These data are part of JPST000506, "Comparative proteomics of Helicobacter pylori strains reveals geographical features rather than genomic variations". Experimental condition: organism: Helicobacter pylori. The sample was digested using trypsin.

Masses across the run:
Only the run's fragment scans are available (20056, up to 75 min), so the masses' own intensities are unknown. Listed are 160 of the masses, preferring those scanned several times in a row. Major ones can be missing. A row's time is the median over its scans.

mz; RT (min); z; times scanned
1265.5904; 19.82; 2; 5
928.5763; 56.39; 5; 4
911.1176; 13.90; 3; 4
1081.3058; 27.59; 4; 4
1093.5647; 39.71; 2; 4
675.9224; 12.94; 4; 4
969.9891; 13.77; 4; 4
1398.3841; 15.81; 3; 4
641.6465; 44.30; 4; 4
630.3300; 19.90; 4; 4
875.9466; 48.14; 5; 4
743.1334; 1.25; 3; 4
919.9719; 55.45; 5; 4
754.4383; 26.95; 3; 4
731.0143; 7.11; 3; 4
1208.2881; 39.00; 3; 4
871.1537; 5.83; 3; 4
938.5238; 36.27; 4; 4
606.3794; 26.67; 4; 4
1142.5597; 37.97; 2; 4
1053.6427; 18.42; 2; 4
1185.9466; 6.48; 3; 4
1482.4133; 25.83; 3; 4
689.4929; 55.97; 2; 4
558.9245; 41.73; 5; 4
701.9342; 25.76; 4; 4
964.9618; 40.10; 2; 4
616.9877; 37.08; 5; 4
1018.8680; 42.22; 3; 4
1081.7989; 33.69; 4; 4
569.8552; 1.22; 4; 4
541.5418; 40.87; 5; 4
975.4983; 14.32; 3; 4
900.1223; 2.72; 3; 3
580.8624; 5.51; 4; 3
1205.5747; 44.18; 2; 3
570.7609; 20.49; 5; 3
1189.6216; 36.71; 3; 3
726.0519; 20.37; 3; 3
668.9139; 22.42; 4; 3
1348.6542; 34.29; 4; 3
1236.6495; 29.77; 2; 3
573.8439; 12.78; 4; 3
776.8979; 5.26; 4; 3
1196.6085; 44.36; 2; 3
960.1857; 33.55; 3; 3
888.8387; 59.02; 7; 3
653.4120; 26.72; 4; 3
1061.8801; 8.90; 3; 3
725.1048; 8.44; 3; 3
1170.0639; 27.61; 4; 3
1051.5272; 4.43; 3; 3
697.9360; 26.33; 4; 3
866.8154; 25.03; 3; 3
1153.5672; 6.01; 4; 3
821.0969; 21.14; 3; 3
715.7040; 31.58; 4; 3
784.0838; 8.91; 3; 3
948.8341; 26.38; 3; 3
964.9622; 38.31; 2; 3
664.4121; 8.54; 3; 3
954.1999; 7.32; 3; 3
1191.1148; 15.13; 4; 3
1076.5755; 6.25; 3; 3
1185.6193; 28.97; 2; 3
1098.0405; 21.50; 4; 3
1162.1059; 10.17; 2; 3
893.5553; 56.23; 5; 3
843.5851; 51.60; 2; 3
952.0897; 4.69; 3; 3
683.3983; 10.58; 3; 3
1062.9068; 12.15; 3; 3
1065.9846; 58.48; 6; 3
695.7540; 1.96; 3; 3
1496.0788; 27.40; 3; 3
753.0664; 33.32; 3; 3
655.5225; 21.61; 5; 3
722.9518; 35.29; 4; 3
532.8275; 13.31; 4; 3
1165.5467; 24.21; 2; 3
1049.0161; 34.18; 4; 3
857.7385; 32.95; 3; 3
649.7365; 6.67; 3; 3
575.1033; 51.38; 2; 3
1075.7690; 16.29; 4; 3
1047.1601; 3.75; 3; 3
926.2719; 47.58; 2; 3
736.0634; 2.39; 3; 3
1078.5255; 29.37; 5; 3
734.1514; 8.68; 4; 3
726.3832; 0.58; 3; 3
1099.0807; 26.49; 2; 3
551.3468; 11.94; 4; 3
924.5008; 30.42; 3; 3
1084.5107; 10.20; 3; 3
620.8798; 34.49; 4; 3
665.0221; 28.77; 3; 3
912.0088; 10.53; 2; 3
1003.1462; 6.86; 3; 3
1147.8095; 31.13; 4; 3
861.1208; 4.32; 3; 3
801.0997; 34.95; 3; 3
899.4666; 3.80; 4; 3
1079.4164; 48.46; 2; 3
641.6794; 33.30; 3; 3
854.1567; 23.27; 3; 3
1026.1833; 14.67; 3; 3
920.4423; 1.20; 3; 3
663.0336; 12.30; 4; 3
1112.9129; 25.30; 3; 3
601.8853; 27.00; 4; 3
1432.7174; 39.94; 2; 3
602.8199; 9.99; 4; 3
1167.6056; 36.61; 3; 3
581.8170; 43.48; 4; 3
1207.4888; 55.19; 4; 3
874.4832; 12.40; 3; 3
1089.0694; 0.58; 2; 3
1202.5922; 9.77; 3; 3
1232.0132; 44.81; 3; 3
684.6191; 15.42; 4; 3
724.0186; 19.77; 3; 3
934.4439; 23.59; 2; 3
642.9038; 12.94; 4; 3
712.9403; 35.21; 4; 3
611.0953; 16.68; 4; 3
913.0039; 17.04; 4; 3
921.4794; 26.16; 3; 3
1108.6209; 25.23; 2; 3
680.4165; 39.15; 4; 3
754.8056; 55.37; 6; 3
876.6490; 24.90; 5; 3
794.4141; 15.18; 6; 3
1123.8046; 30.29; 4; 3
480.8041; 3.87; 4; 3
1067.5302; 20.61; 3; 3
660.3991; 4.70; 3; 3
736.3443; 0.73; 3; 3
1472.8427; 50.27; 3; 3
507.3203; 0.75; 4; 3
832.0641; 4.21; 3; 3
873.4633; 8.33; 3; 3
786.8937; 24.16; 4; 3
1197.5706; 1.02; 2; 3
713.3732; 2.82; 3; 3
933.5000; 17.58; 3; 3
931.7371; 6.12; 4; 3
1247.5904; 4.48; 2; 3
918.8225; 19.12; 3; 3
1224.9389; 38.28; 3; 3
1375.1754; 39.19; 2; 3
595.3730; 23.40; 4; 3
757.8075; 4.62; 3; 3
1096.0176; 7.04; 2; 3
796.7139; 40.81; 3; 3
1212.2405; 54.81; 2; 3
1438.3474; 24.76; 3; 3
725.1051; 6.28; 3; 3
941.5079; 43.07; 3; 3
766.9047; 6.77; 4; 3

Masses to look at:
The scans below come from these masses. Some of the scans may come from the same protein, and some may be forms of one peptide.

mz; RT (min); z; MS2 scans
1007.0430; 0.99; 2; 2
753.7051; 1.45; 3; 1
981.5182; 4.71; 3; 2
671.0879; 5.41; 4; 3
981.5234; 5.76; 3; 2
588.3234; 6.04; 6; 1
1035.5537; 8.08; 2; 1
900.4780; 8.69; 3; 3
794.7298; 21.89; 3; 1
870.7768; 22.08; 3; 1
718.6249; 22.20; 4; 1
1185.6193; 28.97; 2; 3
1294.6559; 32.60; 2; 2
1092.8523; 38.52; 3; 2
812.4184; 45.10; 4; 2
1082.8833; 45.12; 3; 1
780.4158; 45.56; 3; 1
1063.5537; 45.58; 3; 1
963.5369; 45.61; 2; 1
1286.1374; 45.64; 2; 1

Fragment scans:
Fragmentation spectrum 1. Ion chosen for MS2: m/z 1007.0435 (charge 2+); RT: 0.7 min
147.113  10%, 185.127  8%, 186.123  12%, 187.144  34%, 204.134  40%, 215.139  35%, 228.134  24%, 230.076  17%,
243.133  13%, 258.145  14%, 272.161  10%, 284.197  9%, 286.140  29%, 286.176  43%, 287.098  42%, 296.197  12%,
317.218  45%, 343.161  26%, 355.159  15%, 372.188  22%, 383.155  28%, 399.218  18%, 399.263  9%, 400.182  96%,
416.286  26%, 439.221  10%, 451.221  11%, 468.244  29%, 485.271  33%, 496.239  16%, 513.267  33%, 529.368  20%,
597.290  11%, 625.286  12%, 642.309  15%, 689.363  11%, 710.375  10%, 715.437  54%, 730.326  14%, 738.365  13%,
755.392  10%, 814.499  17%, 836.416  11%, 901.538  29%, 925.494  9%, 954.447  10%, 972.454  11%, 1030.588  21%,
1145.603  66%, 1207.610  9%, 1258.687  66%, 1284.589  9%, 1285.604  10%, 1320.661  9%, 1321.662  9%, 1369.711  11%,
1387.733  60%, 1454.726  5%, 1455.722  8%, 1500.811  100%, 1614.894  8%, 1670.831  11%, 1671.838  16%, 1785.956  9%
Candidates, best first:
1) INDGILELDESVGELVLGK (0.99)
Protein: Phenylalanine--tRNA ligase beta subunit (pheT, P56145)
Ion assignments: 147.113 -> y1, 186.123 -> y2-H2O, 204.134 -> y2, 228.134 -> b2, 230.076 -> internal ND, 243.133 -> internal LE, 284.197 -> internal GIL, 286.140 -> internal DGI, 287.098 -> internal NDG, 317.218 -> y3, 343.161 -> b3, 372.188 -> a4, 383.155 -> b4-NH3, 399.218 -> internal DGIL, 399.263 -> y4-NH3, 400.182 -> b4, 416.286 -> y4, 485.271 -> a5, 496.239 -> b5-NH3, 513.267 -> b5, 529.368 -> y5, 715.437 -> y7, 738.365 -> b7-NH3, 755.392 -> b7, 814.499 -> y8, 901.538 -> y9, 1030.588 -> y10, 1145.603 -> y11, 1258.687 -> y12, 1369.711 -> y13-H2O, 1387.733 -> y13, 1500.811 -> y14, 1785.956 -> y17
Apparently also in the isolation window: TIALVGLGDQDTYSETFAEGIFHIYEK, charge 3, m/z 1006.50; its peaks: 215.139 -> b2, 286.176 -> b3, 439.221 -> y3, 689.363 -> y5, 1454.726 -> y12

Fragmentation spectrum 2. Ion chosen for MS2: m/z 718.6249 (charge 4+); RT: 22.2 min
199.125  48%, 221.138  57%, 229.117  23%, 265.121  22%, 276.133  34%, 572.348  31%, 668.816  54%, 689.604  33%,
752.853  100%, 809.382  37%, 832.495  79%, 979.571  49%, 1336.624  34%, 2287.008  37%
Candidates, best first:
1) SPYKH[Carbamidomethyl]TSYSLDPAIFQFLFNLGIR (0.15)
2) [Carbamidomethyl]-SPYKHTSYSLDPAIFQFLFNLGIR (0.10)
3) SPYK[Carbamidomethyl]HTSYSLDPAIFQFLFNLGIR (0.05)
The doubt is over which residue is modified.
Protein: Outer membrane protein (AM496_06810, A0ABD4B4A8), if the peptide is right
Ion assignments (top candidate): 221.138 -> y4-NH3++, 229.117 -> internal LD, 276.133 -> internal FQ, 572.348 -> y5, 668.816 -> b11++, 752.853 -> b13++, 809.382 -> b14++, 832.495 -> y7, 979.571 -> y8, 1336.624 -> b11

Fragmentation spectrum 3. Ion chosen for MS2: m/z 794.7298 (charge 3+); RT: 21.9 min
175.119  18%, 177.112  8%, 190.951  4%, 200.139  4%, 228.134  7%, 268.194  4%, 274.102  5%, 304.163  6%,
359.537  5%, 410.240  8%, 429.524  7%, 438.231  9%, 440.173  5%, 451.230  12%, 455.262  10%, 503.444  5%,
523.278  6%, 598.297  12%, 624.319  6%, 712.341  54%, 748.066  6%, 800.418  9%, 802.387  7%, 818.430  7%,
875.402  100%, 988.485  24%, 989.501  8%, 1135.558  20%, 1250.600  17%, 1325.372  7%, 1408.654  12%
Candidates, best first:
1) VGANLVTYGVGTDFLYNFFER (0.99)
Protein: Hop family outer membrane protein HopF (hopF, A0A7K1NYD2)
Ion assignments: 175.119 -> y1, 200.139 -> a3, 228.134 -> b3, 274.102 -> internal GTD, 304.163 -> y2, 438.231 -> b5-NH3, 451.230 -> y3, 455.262 -> b5, 598.297 -> y4, 712.341 -> y5, 875.402 -> y6, 988.485 -> y7, 989.501 -> y7 isotope, 1135.558 -> y8, 1408.654 -> y11

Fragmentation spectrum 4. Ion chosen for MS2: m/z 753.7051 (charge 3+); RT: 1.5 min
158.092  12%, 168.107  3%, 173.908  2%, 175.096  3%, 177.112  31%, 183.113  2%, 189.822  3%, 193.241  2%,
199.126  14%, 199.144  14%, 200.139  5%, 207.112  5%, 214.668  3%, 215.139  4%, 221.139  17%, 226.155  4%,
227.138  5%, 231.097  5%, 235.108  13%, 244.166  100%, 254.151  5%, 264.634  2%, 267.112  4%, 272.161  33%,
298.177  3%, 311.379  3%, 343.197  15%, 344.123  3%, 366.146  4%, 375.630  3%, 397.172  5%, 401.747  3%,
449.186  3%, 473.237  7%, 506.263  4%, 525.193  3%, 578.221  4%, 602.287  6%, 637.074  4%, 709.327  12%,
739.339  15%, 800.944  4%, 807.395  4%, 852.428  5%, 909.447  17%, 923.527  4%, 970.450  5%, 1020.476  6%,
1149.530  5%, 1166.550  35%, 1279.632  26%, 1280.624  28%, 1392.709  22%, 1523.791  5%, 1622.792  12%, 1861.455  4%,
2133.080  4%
Candidates, best first:
1) [Carbamidomethyl]-TLAYMTEIIEQGIHEYYK (0.50)
2) [Carbamidomethyl]-TLAYMTELIEQGIHEYYK (0.25)
Mass alone cannot separate the I and L versions.
Protein: Methyl-accepting chemotaxis protein TlpB (tlpB, A0A7K1NYX8), if the peptide is right
Ion assignments (top candidate): 207.112 -> internal AY-CO, 231.097 -> internal TE, 235.108 -> internal AY, 244.166 -> a2, 254.151 -> b2-H2O, 267.112 -> internal HE, 272.161 -> b2, 343.197 -> b3, 366.146 -> internal AYM, 473.237 -> y3, 506.263 -> b4, 602.287 -> y4, 739.339 -> y5, 852.428 -> y6, 909.447 -> y7, 1020.476 -> y8-NH3, 1149.530 -> y9-NH3, 1166.550 -> y9, 1279.632 -> y10, 1280.624 -> y10 isotope, 1392.709 -> y11, 1622.792 -> y13

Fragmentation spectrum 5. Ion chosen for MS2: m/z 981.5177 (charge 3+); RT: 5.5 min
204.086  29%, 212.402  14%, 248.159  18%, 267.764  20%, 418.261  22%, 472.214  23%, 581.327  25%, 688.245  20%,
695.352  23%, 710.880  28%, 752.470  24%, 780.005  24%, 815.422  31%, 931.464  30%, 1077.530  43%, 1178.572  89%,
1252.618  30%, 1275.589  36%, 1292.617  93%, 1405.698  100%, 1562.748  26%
Candidates, best first:
1) DKKPAVILDLDETVLNTFDYAGYLTK (0.90)
Protein: a variant or close relative of 5'-nucleotidase, lipoprotein e(P4) family (HGK51_06145, A0ABD7CDB6)
Ion assignments: 248.159 -> y2, 581.327 -> y5, 710.880 -> b13-H2O++, 752.470 -> b7, 815.422 -> y7, 1077.530 -> y9, 1178.572 -> y10, 1275.589 -> y11-NH3, 1292.617 -> y11, 1405.698 -> y12

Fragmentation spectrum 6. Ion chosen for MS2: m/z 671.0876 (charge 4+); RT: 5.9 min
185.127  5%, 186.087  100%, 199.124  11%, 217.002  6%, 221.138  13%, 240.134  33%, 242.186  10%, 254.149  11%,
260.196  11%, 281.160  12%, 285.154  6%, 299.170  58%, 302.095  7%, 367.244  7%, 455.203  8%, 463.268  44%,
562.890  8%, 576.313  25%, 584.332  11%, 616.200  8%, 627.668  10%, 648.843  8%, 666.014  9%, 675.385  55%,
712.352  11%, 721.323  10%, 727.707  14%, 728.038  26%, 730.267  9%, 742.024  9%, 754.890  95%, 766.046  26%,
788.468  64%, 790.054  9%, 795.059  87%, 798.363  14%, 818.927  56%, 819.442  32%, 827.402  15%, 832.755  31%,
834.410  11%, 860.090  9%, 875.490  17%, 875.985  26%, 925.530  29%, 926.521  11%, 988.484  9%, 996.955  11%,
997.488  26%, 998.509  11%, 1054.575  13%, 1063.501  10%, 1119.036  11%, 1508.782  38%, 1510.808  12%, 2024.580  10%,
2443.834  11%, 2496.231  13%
Candidates, best first:
1) NALSD[Carbamidomethyl]GANMLKPDELEHLVADMLK (0.25)
2) NALSDGANM[Carbamidomethyl]LKPDELEHLVADMLK (0.10)
The doubt is over which residue is modified.
Protein: a variant or close relative of 2-dehydro-3-deoxyphosphooctonate aldolase (kdsA, Q9ZN55), if the peptide is right
Ion assignments (top candidate): 186.087 -> b2, 242.186 -> y2-H2O, 260.196 -> y2, 281.160 -> b3-H2O, 299.170 -> b3, 576.313 -> y10-NH3++, 584.332 -> y15+++, 666.014 -> y17+++, 721.323 -> internal PDELEH, 766.046 -> y20+++, 795.059 -> y21+++, 819.442 -> y14++, 832.755 -> y22+++, 875.985 -> y15++, 926.521 -> y8, 998.509 -> y17++, 2496.231 -> y22

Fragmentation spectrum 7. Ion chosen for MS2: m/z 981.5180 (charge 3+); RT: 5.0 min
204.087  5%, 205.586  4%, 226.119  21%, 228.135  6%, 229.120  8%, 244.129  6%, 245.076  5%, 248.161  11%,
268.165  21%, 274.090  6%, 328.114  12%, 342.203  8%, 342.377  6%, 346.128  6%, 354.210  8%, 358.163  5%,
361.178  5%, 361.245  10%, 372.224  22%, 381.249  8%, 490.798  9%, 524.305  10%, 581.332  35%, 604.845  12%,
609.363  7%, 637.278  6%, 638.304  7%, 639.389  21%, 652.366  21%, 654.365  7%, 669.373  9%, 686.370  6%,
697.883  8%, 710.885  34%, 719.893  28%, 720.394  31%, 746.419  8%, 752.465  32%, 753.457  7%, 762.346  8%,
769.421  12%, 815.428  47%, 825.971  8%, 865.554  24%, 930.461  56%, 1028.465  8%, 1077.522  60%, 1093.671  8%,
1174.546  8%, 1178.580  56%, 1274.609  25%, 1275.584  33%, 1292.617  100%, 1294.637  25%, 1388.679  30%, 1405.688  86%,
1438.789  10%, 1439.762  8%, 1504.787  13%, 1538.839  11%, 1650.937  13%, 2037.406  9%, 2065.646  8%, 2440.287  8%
The same precursor as scan 5. Recurring here: that scan's b7, y2, y5, y7, y9, y10, y11 and y12.
Candidates, best first:
1) DKKPAVILDLDETVLNTFDYAGYLTK (0.99)
Protein: a variant or close relative of 5'-nucleotidase, lipoprotein e(P4) family (HGK51_06145, A0ABD7CDB6)
Ion assignments: 226.119 -> b2-H2O, 228.135 -> internal LN, 229.120 -> internal LD, 244.129 -> b2, 245.076 -> internal DE, 248.161 -> y2, 268.165 -> internal PAV, 328.114 -> internal DET-H2O, 342.203 -> internal ILD, 346.128 -> internal DET, 354.210 -> b3-H2O, 358.163 -> internal LDE, 361.245 -> y3, 372.224 -> b3, 381.249 -> internal PAVI, 490.798 -> b9++, 524.305 -> y4, 581.332 -> y5, 604.845 -> b11++, 609.363 -> internal PAVILD, 638.304 -> y11-NH3++, 639.389 -> b6, 652.366 -> y6, 669.373 -> b12++, 710.885 -> b13-H2O++, 719.893 -> b13++, 720.394 -> b13++ isotope, 752.465 -> b7, 753.457 -> b7 isotope, 769.421 -> b14++, 815.428 -> y7, 825.971 -> b15++, 865.554 -> b8, 930.461 -> y8, 1077.522 -> y9, 1093.671 -> b10, 1178.580 -> y10, 1274.609 -> y11-H2O, 1275.584 -> y11-NH3, 1292.617 -> y11, 1388.679 -> y12-NH3, 1405.688 -> y12, 1438.789 -> b13, 1504.787 -> y13, 1650.937 -> b15

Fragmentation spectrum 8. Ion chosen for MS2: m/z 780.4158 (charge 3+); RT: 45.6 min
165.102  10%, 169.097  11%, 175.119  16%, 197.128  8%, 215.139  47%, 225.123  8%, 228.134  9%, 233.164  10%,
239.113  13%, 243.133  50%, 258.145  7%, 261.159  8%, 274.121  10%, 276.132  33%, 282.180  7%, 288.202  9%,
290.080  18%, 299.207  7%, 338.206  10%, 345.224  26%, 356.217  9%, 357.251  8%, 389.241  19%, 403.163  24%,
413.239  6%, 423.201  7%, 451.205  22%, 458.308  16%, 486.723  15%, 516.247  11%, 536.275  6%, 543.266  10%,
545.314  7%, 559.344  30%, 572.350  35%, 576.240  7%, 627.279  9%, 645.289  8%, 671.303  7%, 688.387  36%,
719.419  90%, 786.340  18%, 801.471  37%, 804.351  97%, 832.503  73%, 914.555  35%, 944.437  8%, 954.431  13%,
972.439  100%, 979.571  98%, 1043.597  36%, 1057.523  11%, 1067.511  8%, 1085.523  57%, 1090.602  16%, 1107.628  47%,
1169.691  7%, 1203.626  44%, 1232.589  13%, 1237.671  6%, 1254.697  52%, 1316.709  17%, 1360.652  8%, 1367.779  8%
Candidates, best first:
1) HTSYSLDPAIFQFLFNLGIR (0.90)
Protein: Outer membrane protein (AM496_06810, A0ABD4B4A8)
Ion assignments: 169.097 -> internal PA, 175.119 -> y1, 228.134 -> internal NL, 233.164 -> internal IF-CO, 239.113 -> b2, 261.159 -> internal IF, 276.132 -> internal FQ, 282.180 -> internal PAI, 288.202 -> y2, 345.224 -> y3, 423.201 -> internal FQF, 451.205 -> b8++, 458.308 -> y4, 486.723 -> b9++, 543.266 -> b10++, 572.350 -> y5, 576.240 -> b5, 719.419 -> y6, 786.340 -> b7-H2O, 804.351 -> b7, 832.503 -> y7, 944.437 -> a9, 954.431 -> b9-H2O, 972.439 -> b9, 979.571 -> y8, 1057.523 -> a10, 1067.511 -> b10-H2O, 1085.523 -> b10, 1090.602 -> y9-NH3, 1107.628 -> y9, 1232.589 -> b11, 1237.671 -> y10-NH3, 1254.697 -> y10, 1360.652 -> b12, 1367.779 -> y11

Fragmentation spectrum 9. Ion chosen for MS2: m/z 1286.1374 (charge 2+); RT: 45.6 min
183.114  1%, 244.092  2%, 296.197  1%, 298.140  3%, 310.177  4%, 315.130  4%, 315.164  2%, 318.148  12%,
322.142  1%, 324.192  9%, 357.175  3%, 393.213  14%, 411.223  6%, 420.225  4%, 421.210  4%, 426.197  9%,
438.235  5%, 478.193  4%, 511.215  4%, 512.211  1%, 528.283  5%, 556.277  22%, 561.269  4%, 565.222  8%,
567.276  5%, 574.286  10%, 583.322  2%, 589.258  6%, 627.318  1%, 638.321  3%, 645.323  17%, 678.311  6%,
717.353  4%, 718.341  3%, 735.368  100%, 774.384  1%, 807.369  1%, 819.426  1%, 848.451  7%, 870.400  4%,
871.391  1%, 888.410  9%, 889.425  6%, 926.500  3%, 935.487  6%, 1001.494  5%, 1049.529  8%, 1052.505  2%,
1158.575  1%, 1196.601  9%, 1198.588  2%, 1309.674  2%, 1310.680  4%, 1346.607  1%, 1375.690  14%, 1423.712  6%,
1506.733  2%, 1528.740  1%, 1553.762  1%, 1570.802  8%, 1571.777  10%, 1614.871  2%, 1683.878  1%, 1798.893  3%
Candidates, best first:
1) [Gln->pyro-Glu]-QVISYAQDIFNLFNSIPAEQYK (0.99)
Protein: Outer membrane beta-barrel protein (HK440_03990, A0AAE7ANM9)
Ion assignments: 183.114 -> a2, 244.092 -> internal QD, 296.197 -> a3, 298.140 -> internal PAE, 310.177 -> y2, 315.130 -> internal AQD, 315.164 -> internal NSI, 322.142 -> internal SYA, 324.192 -> b3, 357.175 -> internal QDI, 393.213 -> b4-H2O, 411.223 -> b4, 420.225 -> y3-H2O, 421.210 -> y3-NH3, 426.197 -> internal PAEQ, 438.235 -> y3, 478.193 -> internal YAQD, 556.277 -> b5-H2O, 567.276 -> y4, 574.286 -> b5, 589.258 -> internal PAEQY, 627.318 -> b6-H2O, 638.321 -> y5, 645.323 -> b6, 717.353 -> y6-H2O, 718.341 -> y6-NH3, 735.368 -> y6, 848.451 -> y7, 870.400 -> b8-H2O, 871.391 -> b8-NH3, 888.410 -> b8, 889.425 -> b8 isotope, 935.487 -> y8, 1001.494 -> b9, 1049.529 -> y9, 1196.601 -> y10, 1309.674 -> y11, 1375.690 -> b12, 1423.712 -> y12, 1553.762 -> y13-NH3, 1570.802 -> y13, 1683.878 -> y14, 1798.893 -> y15

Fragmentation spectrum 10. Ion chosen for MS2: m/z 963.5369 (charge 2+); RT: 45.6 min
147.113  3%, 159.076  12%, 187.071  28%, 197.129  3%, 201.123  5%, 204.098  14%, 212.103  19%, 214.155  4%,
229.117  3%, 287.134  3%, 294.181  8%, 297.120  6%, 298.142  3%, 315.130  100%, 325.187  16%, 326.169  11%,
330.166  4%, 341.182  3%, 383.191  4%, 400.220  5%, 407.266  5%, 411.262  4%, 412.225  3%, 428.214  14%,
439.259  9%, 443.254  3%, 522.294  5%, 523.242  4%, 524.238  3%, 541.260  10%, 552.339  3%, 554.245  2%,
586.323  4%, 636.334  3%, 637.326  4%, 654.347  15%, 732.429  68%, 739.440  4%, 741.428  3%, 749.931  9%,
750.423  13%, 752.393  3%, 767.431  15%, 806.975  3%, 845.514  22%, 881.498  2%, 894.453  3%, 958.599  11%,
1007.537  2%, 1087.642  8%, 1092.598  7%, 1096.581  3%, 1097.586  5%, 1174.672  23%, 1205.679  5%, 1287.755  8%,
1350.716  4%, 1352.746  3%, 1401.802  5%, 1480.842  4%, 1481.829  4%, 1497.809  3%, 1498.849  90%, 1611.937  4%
Candidates, best first:
1) DAQIPNLSEILPLDIFK (0.99)
Protein: Phenylalanine--tRNA ligase beta subunit (pheT, P56145)
Ion assignments: 147.113 -> y1, 159.076 -> a2, 187.071 -> b2, 201.123 -> internal LS, 212.103 -> internal PN, 229.117 -> internal LD, 287.134 -> a3, 294.181 -> y2, 297.120 -> b3-H2O, 315.130 -> b3, 325.187 -> internal IPN, 326.169 -> internal PLD, 330.166 -> internal LSE, 400.220 -> a4, 407.266 -> y3, 412.225 -> internal PNLS, 428.214 -> b4, 439.259 -> internal LPLD, 443.254 -> internal LSEI, 522.294 -> y4, 541.260 -> internal PNLSE, 586.323 -> internal PLDIF, 654.347 -> internal PNLSEI, 732.429 -> y6, 749.931 -> y13++, 750.423 -> y13++ isotope, 752.393 -> b7, 845.514 -> y7, 958.599 -> y8, 1087.642 -> y9, 1174.672 -> y10, 1287.755 -> y11, 1401.802 -> y12, 1480.842 -> y13-H2O, 1481.829 -> y13-NH3, 1498.849 -> y13, 1611.937 -> y14

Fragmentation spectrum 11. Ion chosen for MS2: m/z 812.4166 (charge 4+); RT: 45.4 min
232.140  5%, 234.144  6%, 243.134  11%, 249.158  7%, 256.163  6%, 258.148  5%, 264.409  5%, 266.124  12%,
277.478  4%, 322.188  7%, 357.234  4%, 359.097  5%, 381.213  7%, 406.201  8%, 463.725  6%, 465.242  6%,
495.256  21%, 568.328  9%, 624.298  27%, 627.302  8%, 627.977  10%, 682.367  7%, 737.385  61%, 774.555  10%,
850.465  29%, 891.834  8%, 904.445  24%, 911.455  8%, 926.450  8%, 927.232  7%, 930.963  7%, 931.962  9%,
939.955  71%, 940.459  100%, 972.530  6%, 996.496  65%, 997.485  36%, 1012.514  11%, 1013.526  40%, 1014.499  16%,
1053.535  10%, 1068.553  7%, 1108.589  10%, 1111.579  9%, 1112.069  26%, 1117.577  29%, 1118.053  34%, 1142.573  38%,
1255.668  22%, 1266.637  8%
Candidates, best first:
1) HAIFVNEDAPNLRDTNAIIEYILENFSK (0.99)
Protein: Uncharacterized protein HP_0396 (HP_0396, O25157) (or a close relative)
Ion assignments: 234.144 -> y2, 243.134 -> internal IE, 322.188 -> b3, 381.213 -> y3, 406.201 -> b7++, 463.725 -> b8++, 495.256 -> y4, 568.328 -> b5, 624.298 -> y5, 682.367 -> b6, 737.385 -> y6, 850.465 -> y7, 904.445 -> b16++, 926.450 -> b8, 930.963 -> b17-H2O++, 939.955 -> b17++, 940.459 -> b17++ isotope, 996.496 -> b18++, 997.485 -> b9, 1013.526 -> y8, 1068.553 -> y18-NH3++, 1117.577 -> b20++, 1142.573 -> y9, 1255.668 -> y10

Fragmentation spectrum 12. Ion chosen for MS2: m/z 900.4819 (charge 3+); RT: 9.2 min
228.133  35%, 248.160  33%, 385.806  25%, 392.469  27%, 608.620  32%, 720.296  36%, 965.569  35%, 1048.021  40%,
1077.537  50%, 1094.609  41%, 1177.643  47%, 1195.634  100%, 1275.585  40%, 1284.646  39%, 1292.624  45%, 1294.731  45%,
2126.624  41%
Relative to scan 5, the neutral mass is about 243.11 Da lighter. The peaks in common include that scan's y2, y9 and y11.
Candidates, best first:
1) KPAVILDLDETVLNTFDYAGYLTK (0.90)
Protein: a variant or close relative of 5'-nucleotidase, lipoprotein e(P4) family (HGK51_06145, A0ABD7CDB6)
Ion assignments: 228.133 -> internal LN, 248.160 -> y2, 965.569 -> b9, 1077.537 -> y9, 1094.609 -> b10, 1177.643 -> b11-H2O, 1275.585 -> y11-NH3, 1292.624 -> y11, 1294.731 -> b12

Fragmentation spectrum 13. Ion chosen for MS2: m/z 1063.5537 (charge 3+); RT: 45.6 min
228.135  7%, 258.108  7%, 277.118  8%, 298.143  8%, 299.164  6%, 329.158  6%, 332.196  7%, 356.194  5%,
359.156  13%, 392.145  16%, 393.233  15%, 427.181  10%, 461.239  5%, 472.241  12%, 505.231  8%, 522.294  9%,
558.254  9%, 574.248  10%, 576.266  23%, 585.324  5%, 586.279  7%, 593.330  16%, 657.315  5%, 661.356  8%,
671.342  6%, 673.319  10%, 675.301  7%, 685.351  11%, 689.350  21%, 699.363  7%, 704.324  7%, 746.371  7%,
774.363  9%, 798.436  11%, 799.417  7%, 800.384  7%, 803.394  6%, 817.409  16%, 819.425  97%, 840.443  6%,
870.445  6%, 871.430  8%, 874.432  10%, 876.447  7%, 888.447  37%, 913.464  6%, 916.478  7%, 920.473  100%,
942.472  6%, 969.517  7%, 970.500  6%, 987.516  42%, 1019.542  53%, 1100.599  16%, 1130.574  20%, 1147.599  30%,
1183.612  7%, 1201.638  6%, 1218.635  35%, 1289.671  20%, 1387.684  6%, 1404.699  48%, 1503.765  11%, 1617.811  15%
Candidates, best first:
1) ALFEDIQAVIAEQLNVDTAQVTPEAEFVK (0.99)
Protein: Acyl carrier protein (acpP, A0A0B2EQ98)
Ion assignments: 228.135 -> internal LN, 258.108 -> internal EQ, 277.118 -> internal FE, 298.143 -> internal PEA, 332.196 -> b3, 356.194 -> internal QLN, 392.145 -> internal FED, 427.181 -> internal PEAE, 461.239 -> b4, 505.231 -> internal LFED, 522.294 -> y4, 558.254 -> b5-H2O, 574.248 -> internal PEAEF, 576.266 -> b5, 593.330 -> y5, 661.356 -> a6, 671.342 -> b6-H2O, 673.319 -> internal PEAEFV, 689.350 -> b6, 800.384 -> b7-NH3, 817.409 -> b7, 819.425 -> y7, 888.447 -> b8, 920.473 -> y8, 987.516 -> b9, 1019.542 -> y9, 1100.599 -> b10, 1130.574 -> y10-NH3, 1147.599 -> y10, 1218.635 -> y11

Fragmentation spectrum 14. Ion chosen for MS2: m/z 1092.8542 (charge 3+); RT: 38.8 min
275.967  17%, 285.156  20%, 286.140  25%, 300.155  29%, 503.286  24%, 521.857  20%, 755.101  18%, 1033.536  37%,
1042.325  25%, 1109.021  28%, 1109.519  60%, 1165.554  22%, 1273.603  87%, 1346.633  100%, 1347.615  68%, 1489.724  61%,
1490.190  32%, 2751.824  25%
Candidates, best first:
1) DAIGDLFSQITESAH[Carbamidomethyl]TEEELSSQVEQLSR (0.20)
2) DAIGDLFSQITESAHTEEE[Carbamidomethyl]LSSQVEQLSR (0.05)
3) DAIGDLFSQITESAHTE[Carbamidomethyl]EELSSQVEQLSR (0.05)
4) DAIGDLFSQITESAHTEE[Carbamidomethyl]ELSSQVEQLSR (0.05)
The doubt is over which residue is modified.
Protein: Methyl-accepting chemotaxis protein TlpB (tlpB, A0A7K1NYX8), if the peptide is right
Ion assignments (top candidate): 286.140 -> internal IGD, 300.155 -> b3, 503.286 -> y4, 1033.536 -> y9, 1109.021 -> y19++, 1109.519 -> y19++ isotope, 1165.554 -> y20++, 1273.603 -> b23++, 1346.633 -> y23++

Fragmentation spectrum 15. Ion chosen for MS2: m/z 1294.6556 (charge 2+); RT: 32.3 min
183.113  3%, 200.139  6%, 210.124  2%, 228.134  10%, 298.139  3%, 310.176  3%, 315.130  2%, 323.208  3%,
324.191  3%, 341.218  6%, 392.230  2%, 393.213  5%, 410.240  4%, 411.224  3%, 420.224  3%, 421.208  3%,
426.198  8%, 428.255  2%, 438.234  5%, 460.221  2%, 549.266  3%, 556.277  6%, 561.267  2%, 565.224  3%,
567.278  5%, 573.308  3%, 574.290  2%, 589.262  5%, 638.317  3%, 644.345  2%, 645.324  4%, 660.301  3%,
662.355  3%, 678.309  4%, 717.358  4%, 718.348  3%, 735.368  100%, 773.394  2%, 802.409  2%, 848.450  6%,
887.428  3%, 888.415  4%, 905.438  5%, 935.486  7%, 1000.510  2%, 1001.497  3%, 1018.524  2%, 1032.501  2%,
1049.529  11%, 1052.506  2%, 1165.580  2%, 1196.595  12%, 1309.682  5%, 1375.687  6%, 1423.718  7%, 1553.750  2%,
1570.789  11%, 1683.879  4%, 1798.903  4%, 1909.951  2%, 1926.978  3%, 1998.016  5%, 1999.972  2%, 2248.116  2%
Relative to scan 9, the neutral mass is about 17.04 Da heavier. Recurring here: scan 9's y8, y9, y10, y11, y12, y13, y14 and y15. Moved by the same mass: scan 9's b3 to 341.218, b4 to 428.255, b6 to 662.355, b8 to 905.438, b9 to 1018.524.
Candidates, best first:
1) QVISYAQDIFNLFNSIPAEQYK (0.99)
Protein: Outer membrane beta-barrel protein (HK440_03990, A0AAE7ANM9)
Ion assignments: 200.139 -> a2, 210.124 -> b2-H2O, 228.134 -> b2, 298.139 -> internal PAE, 310.176 -> y2, 315.130 -> internal AQD, 323.208 -> b3-H2O, 324.191 -> b3-NH3, 341.218 -> b3, 410.240 -> b4-H2O, 411.224 -> b4-NH3, 420.224 -> y3-H2O, 421.208 -> y3-NH3, 426.198 -> internal PAEQ, 428.255 -> b4, 438.234 -> y3, 549.266 -> y4-H2O, 567.278 -> y4, 573.308 -> b5-H2O, 574.290 -> b5-NH3, 589.262 -> internal PAEQY, 638.317 -> y5, 644.345 -> b6-H2O, 645.324 -> b6-NH3, 662.355 -> b6, 717.358 -> y6-H2O, 718.348 -> y6-NH3, 735.368 -> y6, 848.450 -> y7, 887.428 -> b8-H2O, 888.415 -> b8-NH3, 905.438 -> b8, 935.486 -> y8, 1000.510 -> b9-H2O, 1001.497 -> b9-NH3, 1018.524 -> b9, 1032.501 -> y9-NH3, 1049.529 -> y9, 1165.580 -> b10, 1196.595 -> y10, 1309.682 -> y11, 1375.687 -> b12-NH3, 1423.718 -> y12, 1553.750 -> y13-NH3, 1570.789 -> y13, 1683.879 -> y14, 1798.903 -> y15, 1909.951 -> y16-NH3, 1926.978 -> y16, 1998.016 -> y17, 2248.116 -> y19

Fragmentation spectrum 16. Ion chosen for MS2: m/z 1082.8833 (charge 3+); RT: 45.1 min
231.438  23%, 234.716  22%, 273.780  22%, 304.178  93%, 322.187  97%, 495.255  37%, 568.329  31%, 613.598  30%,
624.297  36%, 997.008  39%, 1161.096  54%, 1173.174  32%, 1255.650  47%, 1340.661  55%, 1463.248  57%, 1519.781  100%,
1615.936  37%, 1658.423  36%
Same neutral mass as scan 11, at another charge and at about the same time. The peaks in common include that scan's b3, b5, y4, y5 and y10.
Candidates, best first:
1) HAIFVNEDAPNLRDTNAIIEYILENFSK (0.90)
Protein: Uncharacterized protein HP_0396 (HP_0396, O25157) (or a close relative)
Ion assignments: 304.178 -> b3-H2O, 322.187 -> b3, 495.255 -> y4, 568.329 -> b5, 624.297 -> y5, 1161.096 -> y20++, 1255.650 -> y10, 1463.248 -> y25++, 1519.781 -> y26++

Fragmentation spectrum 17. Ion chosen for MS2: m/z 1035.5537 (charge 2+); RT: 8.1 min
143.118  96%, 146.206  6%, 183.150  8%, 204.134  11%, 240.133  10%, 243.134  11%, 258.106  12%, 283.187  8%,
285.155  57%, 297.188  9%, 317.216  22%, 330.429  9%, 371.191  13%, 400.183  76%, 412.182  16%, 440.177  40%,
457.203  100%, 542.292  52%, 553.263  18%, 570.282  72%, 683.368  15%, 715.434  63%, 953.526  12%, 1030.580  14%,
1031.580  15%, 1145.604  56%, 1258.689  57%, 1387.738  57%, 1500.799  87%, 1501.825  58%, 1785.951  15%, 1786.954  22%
Relative to scan 1, this peptide measures about 57.02 Da heavier. Shared peaks include that scan's y3, y7, y10, y11, y12, y13, y14 and y17. Moved by the same mass: that scan's b2 to 285.155, b3 to 400.183, b4 to 457.203, b5 to 570.282.
Candidates, best first:
1) [Carbamidomethyl]-INDGILELDESVGELVLGK (0.60)
Protein: Phenylalanine--tRNA ligase beta subunit (pheT, P56145), if the peptide is right
Ion assignments: 143.118 -> a1, 204.134 -> y2, 243.134 -> internal LE, 285.155 -> b2, 317.216 -> y3, 400.183 -> b3, 440.177 -> b4-NH3, 457.203 -> b4, 542.292 -> a5, 553.263 -> b5-NH3, 570.282 -> b5, 683.368 -> b6, 715.434 -> y7, 1030.580 -> y10, 1031.580 -> y10 isotope, 1145.604 -> y11, 1258.689 -> y12, 1387.738 -> y13, 1500.799 -> y14, 1501.825 -> y14 isotope, 1785.951 -> y17, 1786.954 -> y17 isotope

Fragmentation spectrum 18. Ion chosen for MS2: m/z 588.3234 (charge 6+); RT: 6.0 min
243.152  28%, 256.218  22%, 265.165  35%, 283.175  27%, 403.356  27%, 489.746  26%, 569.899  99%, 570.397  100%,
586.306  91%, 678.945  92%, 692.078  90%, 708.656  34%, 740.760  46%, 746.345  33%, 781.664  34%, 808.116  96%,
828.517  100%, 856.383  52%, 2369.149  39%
Candidates, best first: unidentified

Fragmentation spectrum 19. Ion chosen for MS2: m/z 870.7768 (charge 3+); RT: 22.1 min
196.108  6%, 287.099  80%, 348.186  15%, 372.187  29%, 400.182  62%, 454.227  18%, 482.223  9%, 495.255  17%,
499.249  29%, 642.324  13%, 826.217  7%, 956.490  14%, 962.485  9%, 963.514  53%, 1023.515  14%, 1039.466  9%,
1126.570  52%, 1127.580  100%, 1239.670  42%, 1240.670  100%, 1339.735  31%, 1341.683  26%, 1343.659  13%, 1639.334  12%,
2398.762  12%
Candidates, best first:
1) LDQYYGVLAFVTNYPNLYDTLK (0.90)
Protein: Peptidase (AA977_02435, A0A1A9HDN1)
Ion assignments: 963.514 -> y8, 1023.515 -> b9, 1126.570 -> y9, 1127.580 -> y19++, 1341.683 -> y11

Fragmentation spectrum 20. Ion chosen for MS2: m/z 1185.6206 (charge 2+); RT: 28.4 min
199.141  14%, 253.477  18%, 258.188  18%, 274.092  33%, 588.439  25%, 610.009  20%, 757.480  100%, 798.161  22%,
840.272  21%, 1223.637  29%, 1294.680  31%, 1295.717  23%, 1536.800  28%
Candidates, best first:
1) DLSEYLLLEASYTDPISLSLK (0.60)
Protein: a variant or close relative of Phenylalanine--tRNA ligase beta subunit (pheT, P56145), if the peptide is right
Ion assignments: 757.480 -> y7, 1223.637 -> y11, 1294.680 -> y12, 1536.800 -> y14

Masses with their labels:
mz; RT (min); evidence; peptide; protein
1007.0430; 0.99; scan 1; INDGILELDESVGELVLGK; pheT
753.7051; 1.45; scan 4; [Carbamidomethyl]-TLAYMTEIIEQGIHEYYK (only a guess); tlpB, if the peptide is right
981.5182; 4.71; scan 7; DKKPAVILDLDETVLNTFDYAGYLTK; a variant or close relative of 5'-nucleotidase, lipoprotein e(P4) family (A0ABD7CDB6)
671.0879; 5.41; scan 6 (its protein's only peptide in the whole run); NALSD[Carbamidomethyl]GANMLKPDELEHLVADMLK (only a guess); a variant or close relative of kdsA, if the peptide is right (rests on one peptide)
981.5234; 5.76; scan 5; DKKPAVILDLDETVLNTFDYAGYLTK; a variant or close relative of 5'-nucleotidase, lipoprotein e(P4) family (A0ABD7CDB6)
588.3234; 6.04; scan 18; unassigned; -
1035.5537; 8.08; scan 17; [Carbamidomethyl]-INDGILELDESVGELVLGK (uncertain); pheT, if the peptide is right
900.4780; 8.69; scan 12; KPAVILDLDETVLNTFDYAGYLTK; a variant or close relative of 5'-nucleotidase, lipoprotein e(P4) family (A0ABD7CDB6)
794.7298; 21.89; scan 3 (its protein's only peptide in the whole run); VGANLVTYGVGTDFLYNFFER; hopF (rests on one peptide)
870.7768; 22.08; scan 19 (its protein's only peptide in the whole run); LDQYYGVLAFVTNYPNLYDTLK; Peptidase (A0A1A9HDN1) (rests on one peptide)
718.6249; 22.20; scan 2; SPYKH[Carbamidomethyl]TSYSLDPAIFQFLFNLGIR (only a guess); Outer membrane protein (A0ABD4B4A8), if the peptide is right
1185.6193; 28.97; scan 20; DLSEYLLLEASYTDPISLSLK (uncertain); a variant or close relative of pheT, if the peptide is right
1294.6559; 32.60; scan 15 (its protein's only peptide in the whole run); QVISYAQDIFNLFNSIPAEQYK; Outer membrane beta-barrel protein (A0AAE7ANM9) (rests on one peptide)
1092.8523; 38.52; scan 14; DAIGDLFSQITESAH[Carbamidomethyl]TEEELSSQVEQLSR (only a guess); tlpB, if the peptide is right
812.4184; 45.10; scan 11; HAIFVNEDAPNLRDTNAIIEYILENFSK; HP_0396 (or a close relative)
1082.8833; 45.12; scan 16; HAIFVNEDAPNLRDTNAIIEYILENFSK; HP_0396 (or a close relative)
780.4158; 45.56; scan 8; HTSYSLDPAIFQFLFNLGIR; Outer membrane protein (A0ABD4B4A8)
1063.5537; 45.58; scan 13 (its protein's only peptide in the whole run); ALFEDIQAVIAEQLNVDTAQVTPEAEFVK; acpP (rests on one peptide)
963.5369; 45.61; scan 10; DAQIPNLSEILPLDIFK; pheT
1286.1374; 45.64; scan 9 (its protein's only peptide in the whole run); [Gln->pyro-Glu]-QVISYAQDIFNLFNSIPAEQYK; Outer membrane beta-barrel protein (A0AAE7ANM9) (rests on one peptide)

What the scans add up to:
- Scans 1 and 10: 2 peptides of Phenylalanine--tRNA ligase beta subunit (pheT, P56145). These scans cover residues 127-145 and 701-717 of its 764 residues. Scans 17 and 20 may belong here too.
- Scans 5, 7 and 12: 2 peptides of 5'-nucleotidase, lipoprotein e(P4) family (HGK51_06145, A0ABD7CDB6) or of its close relatives.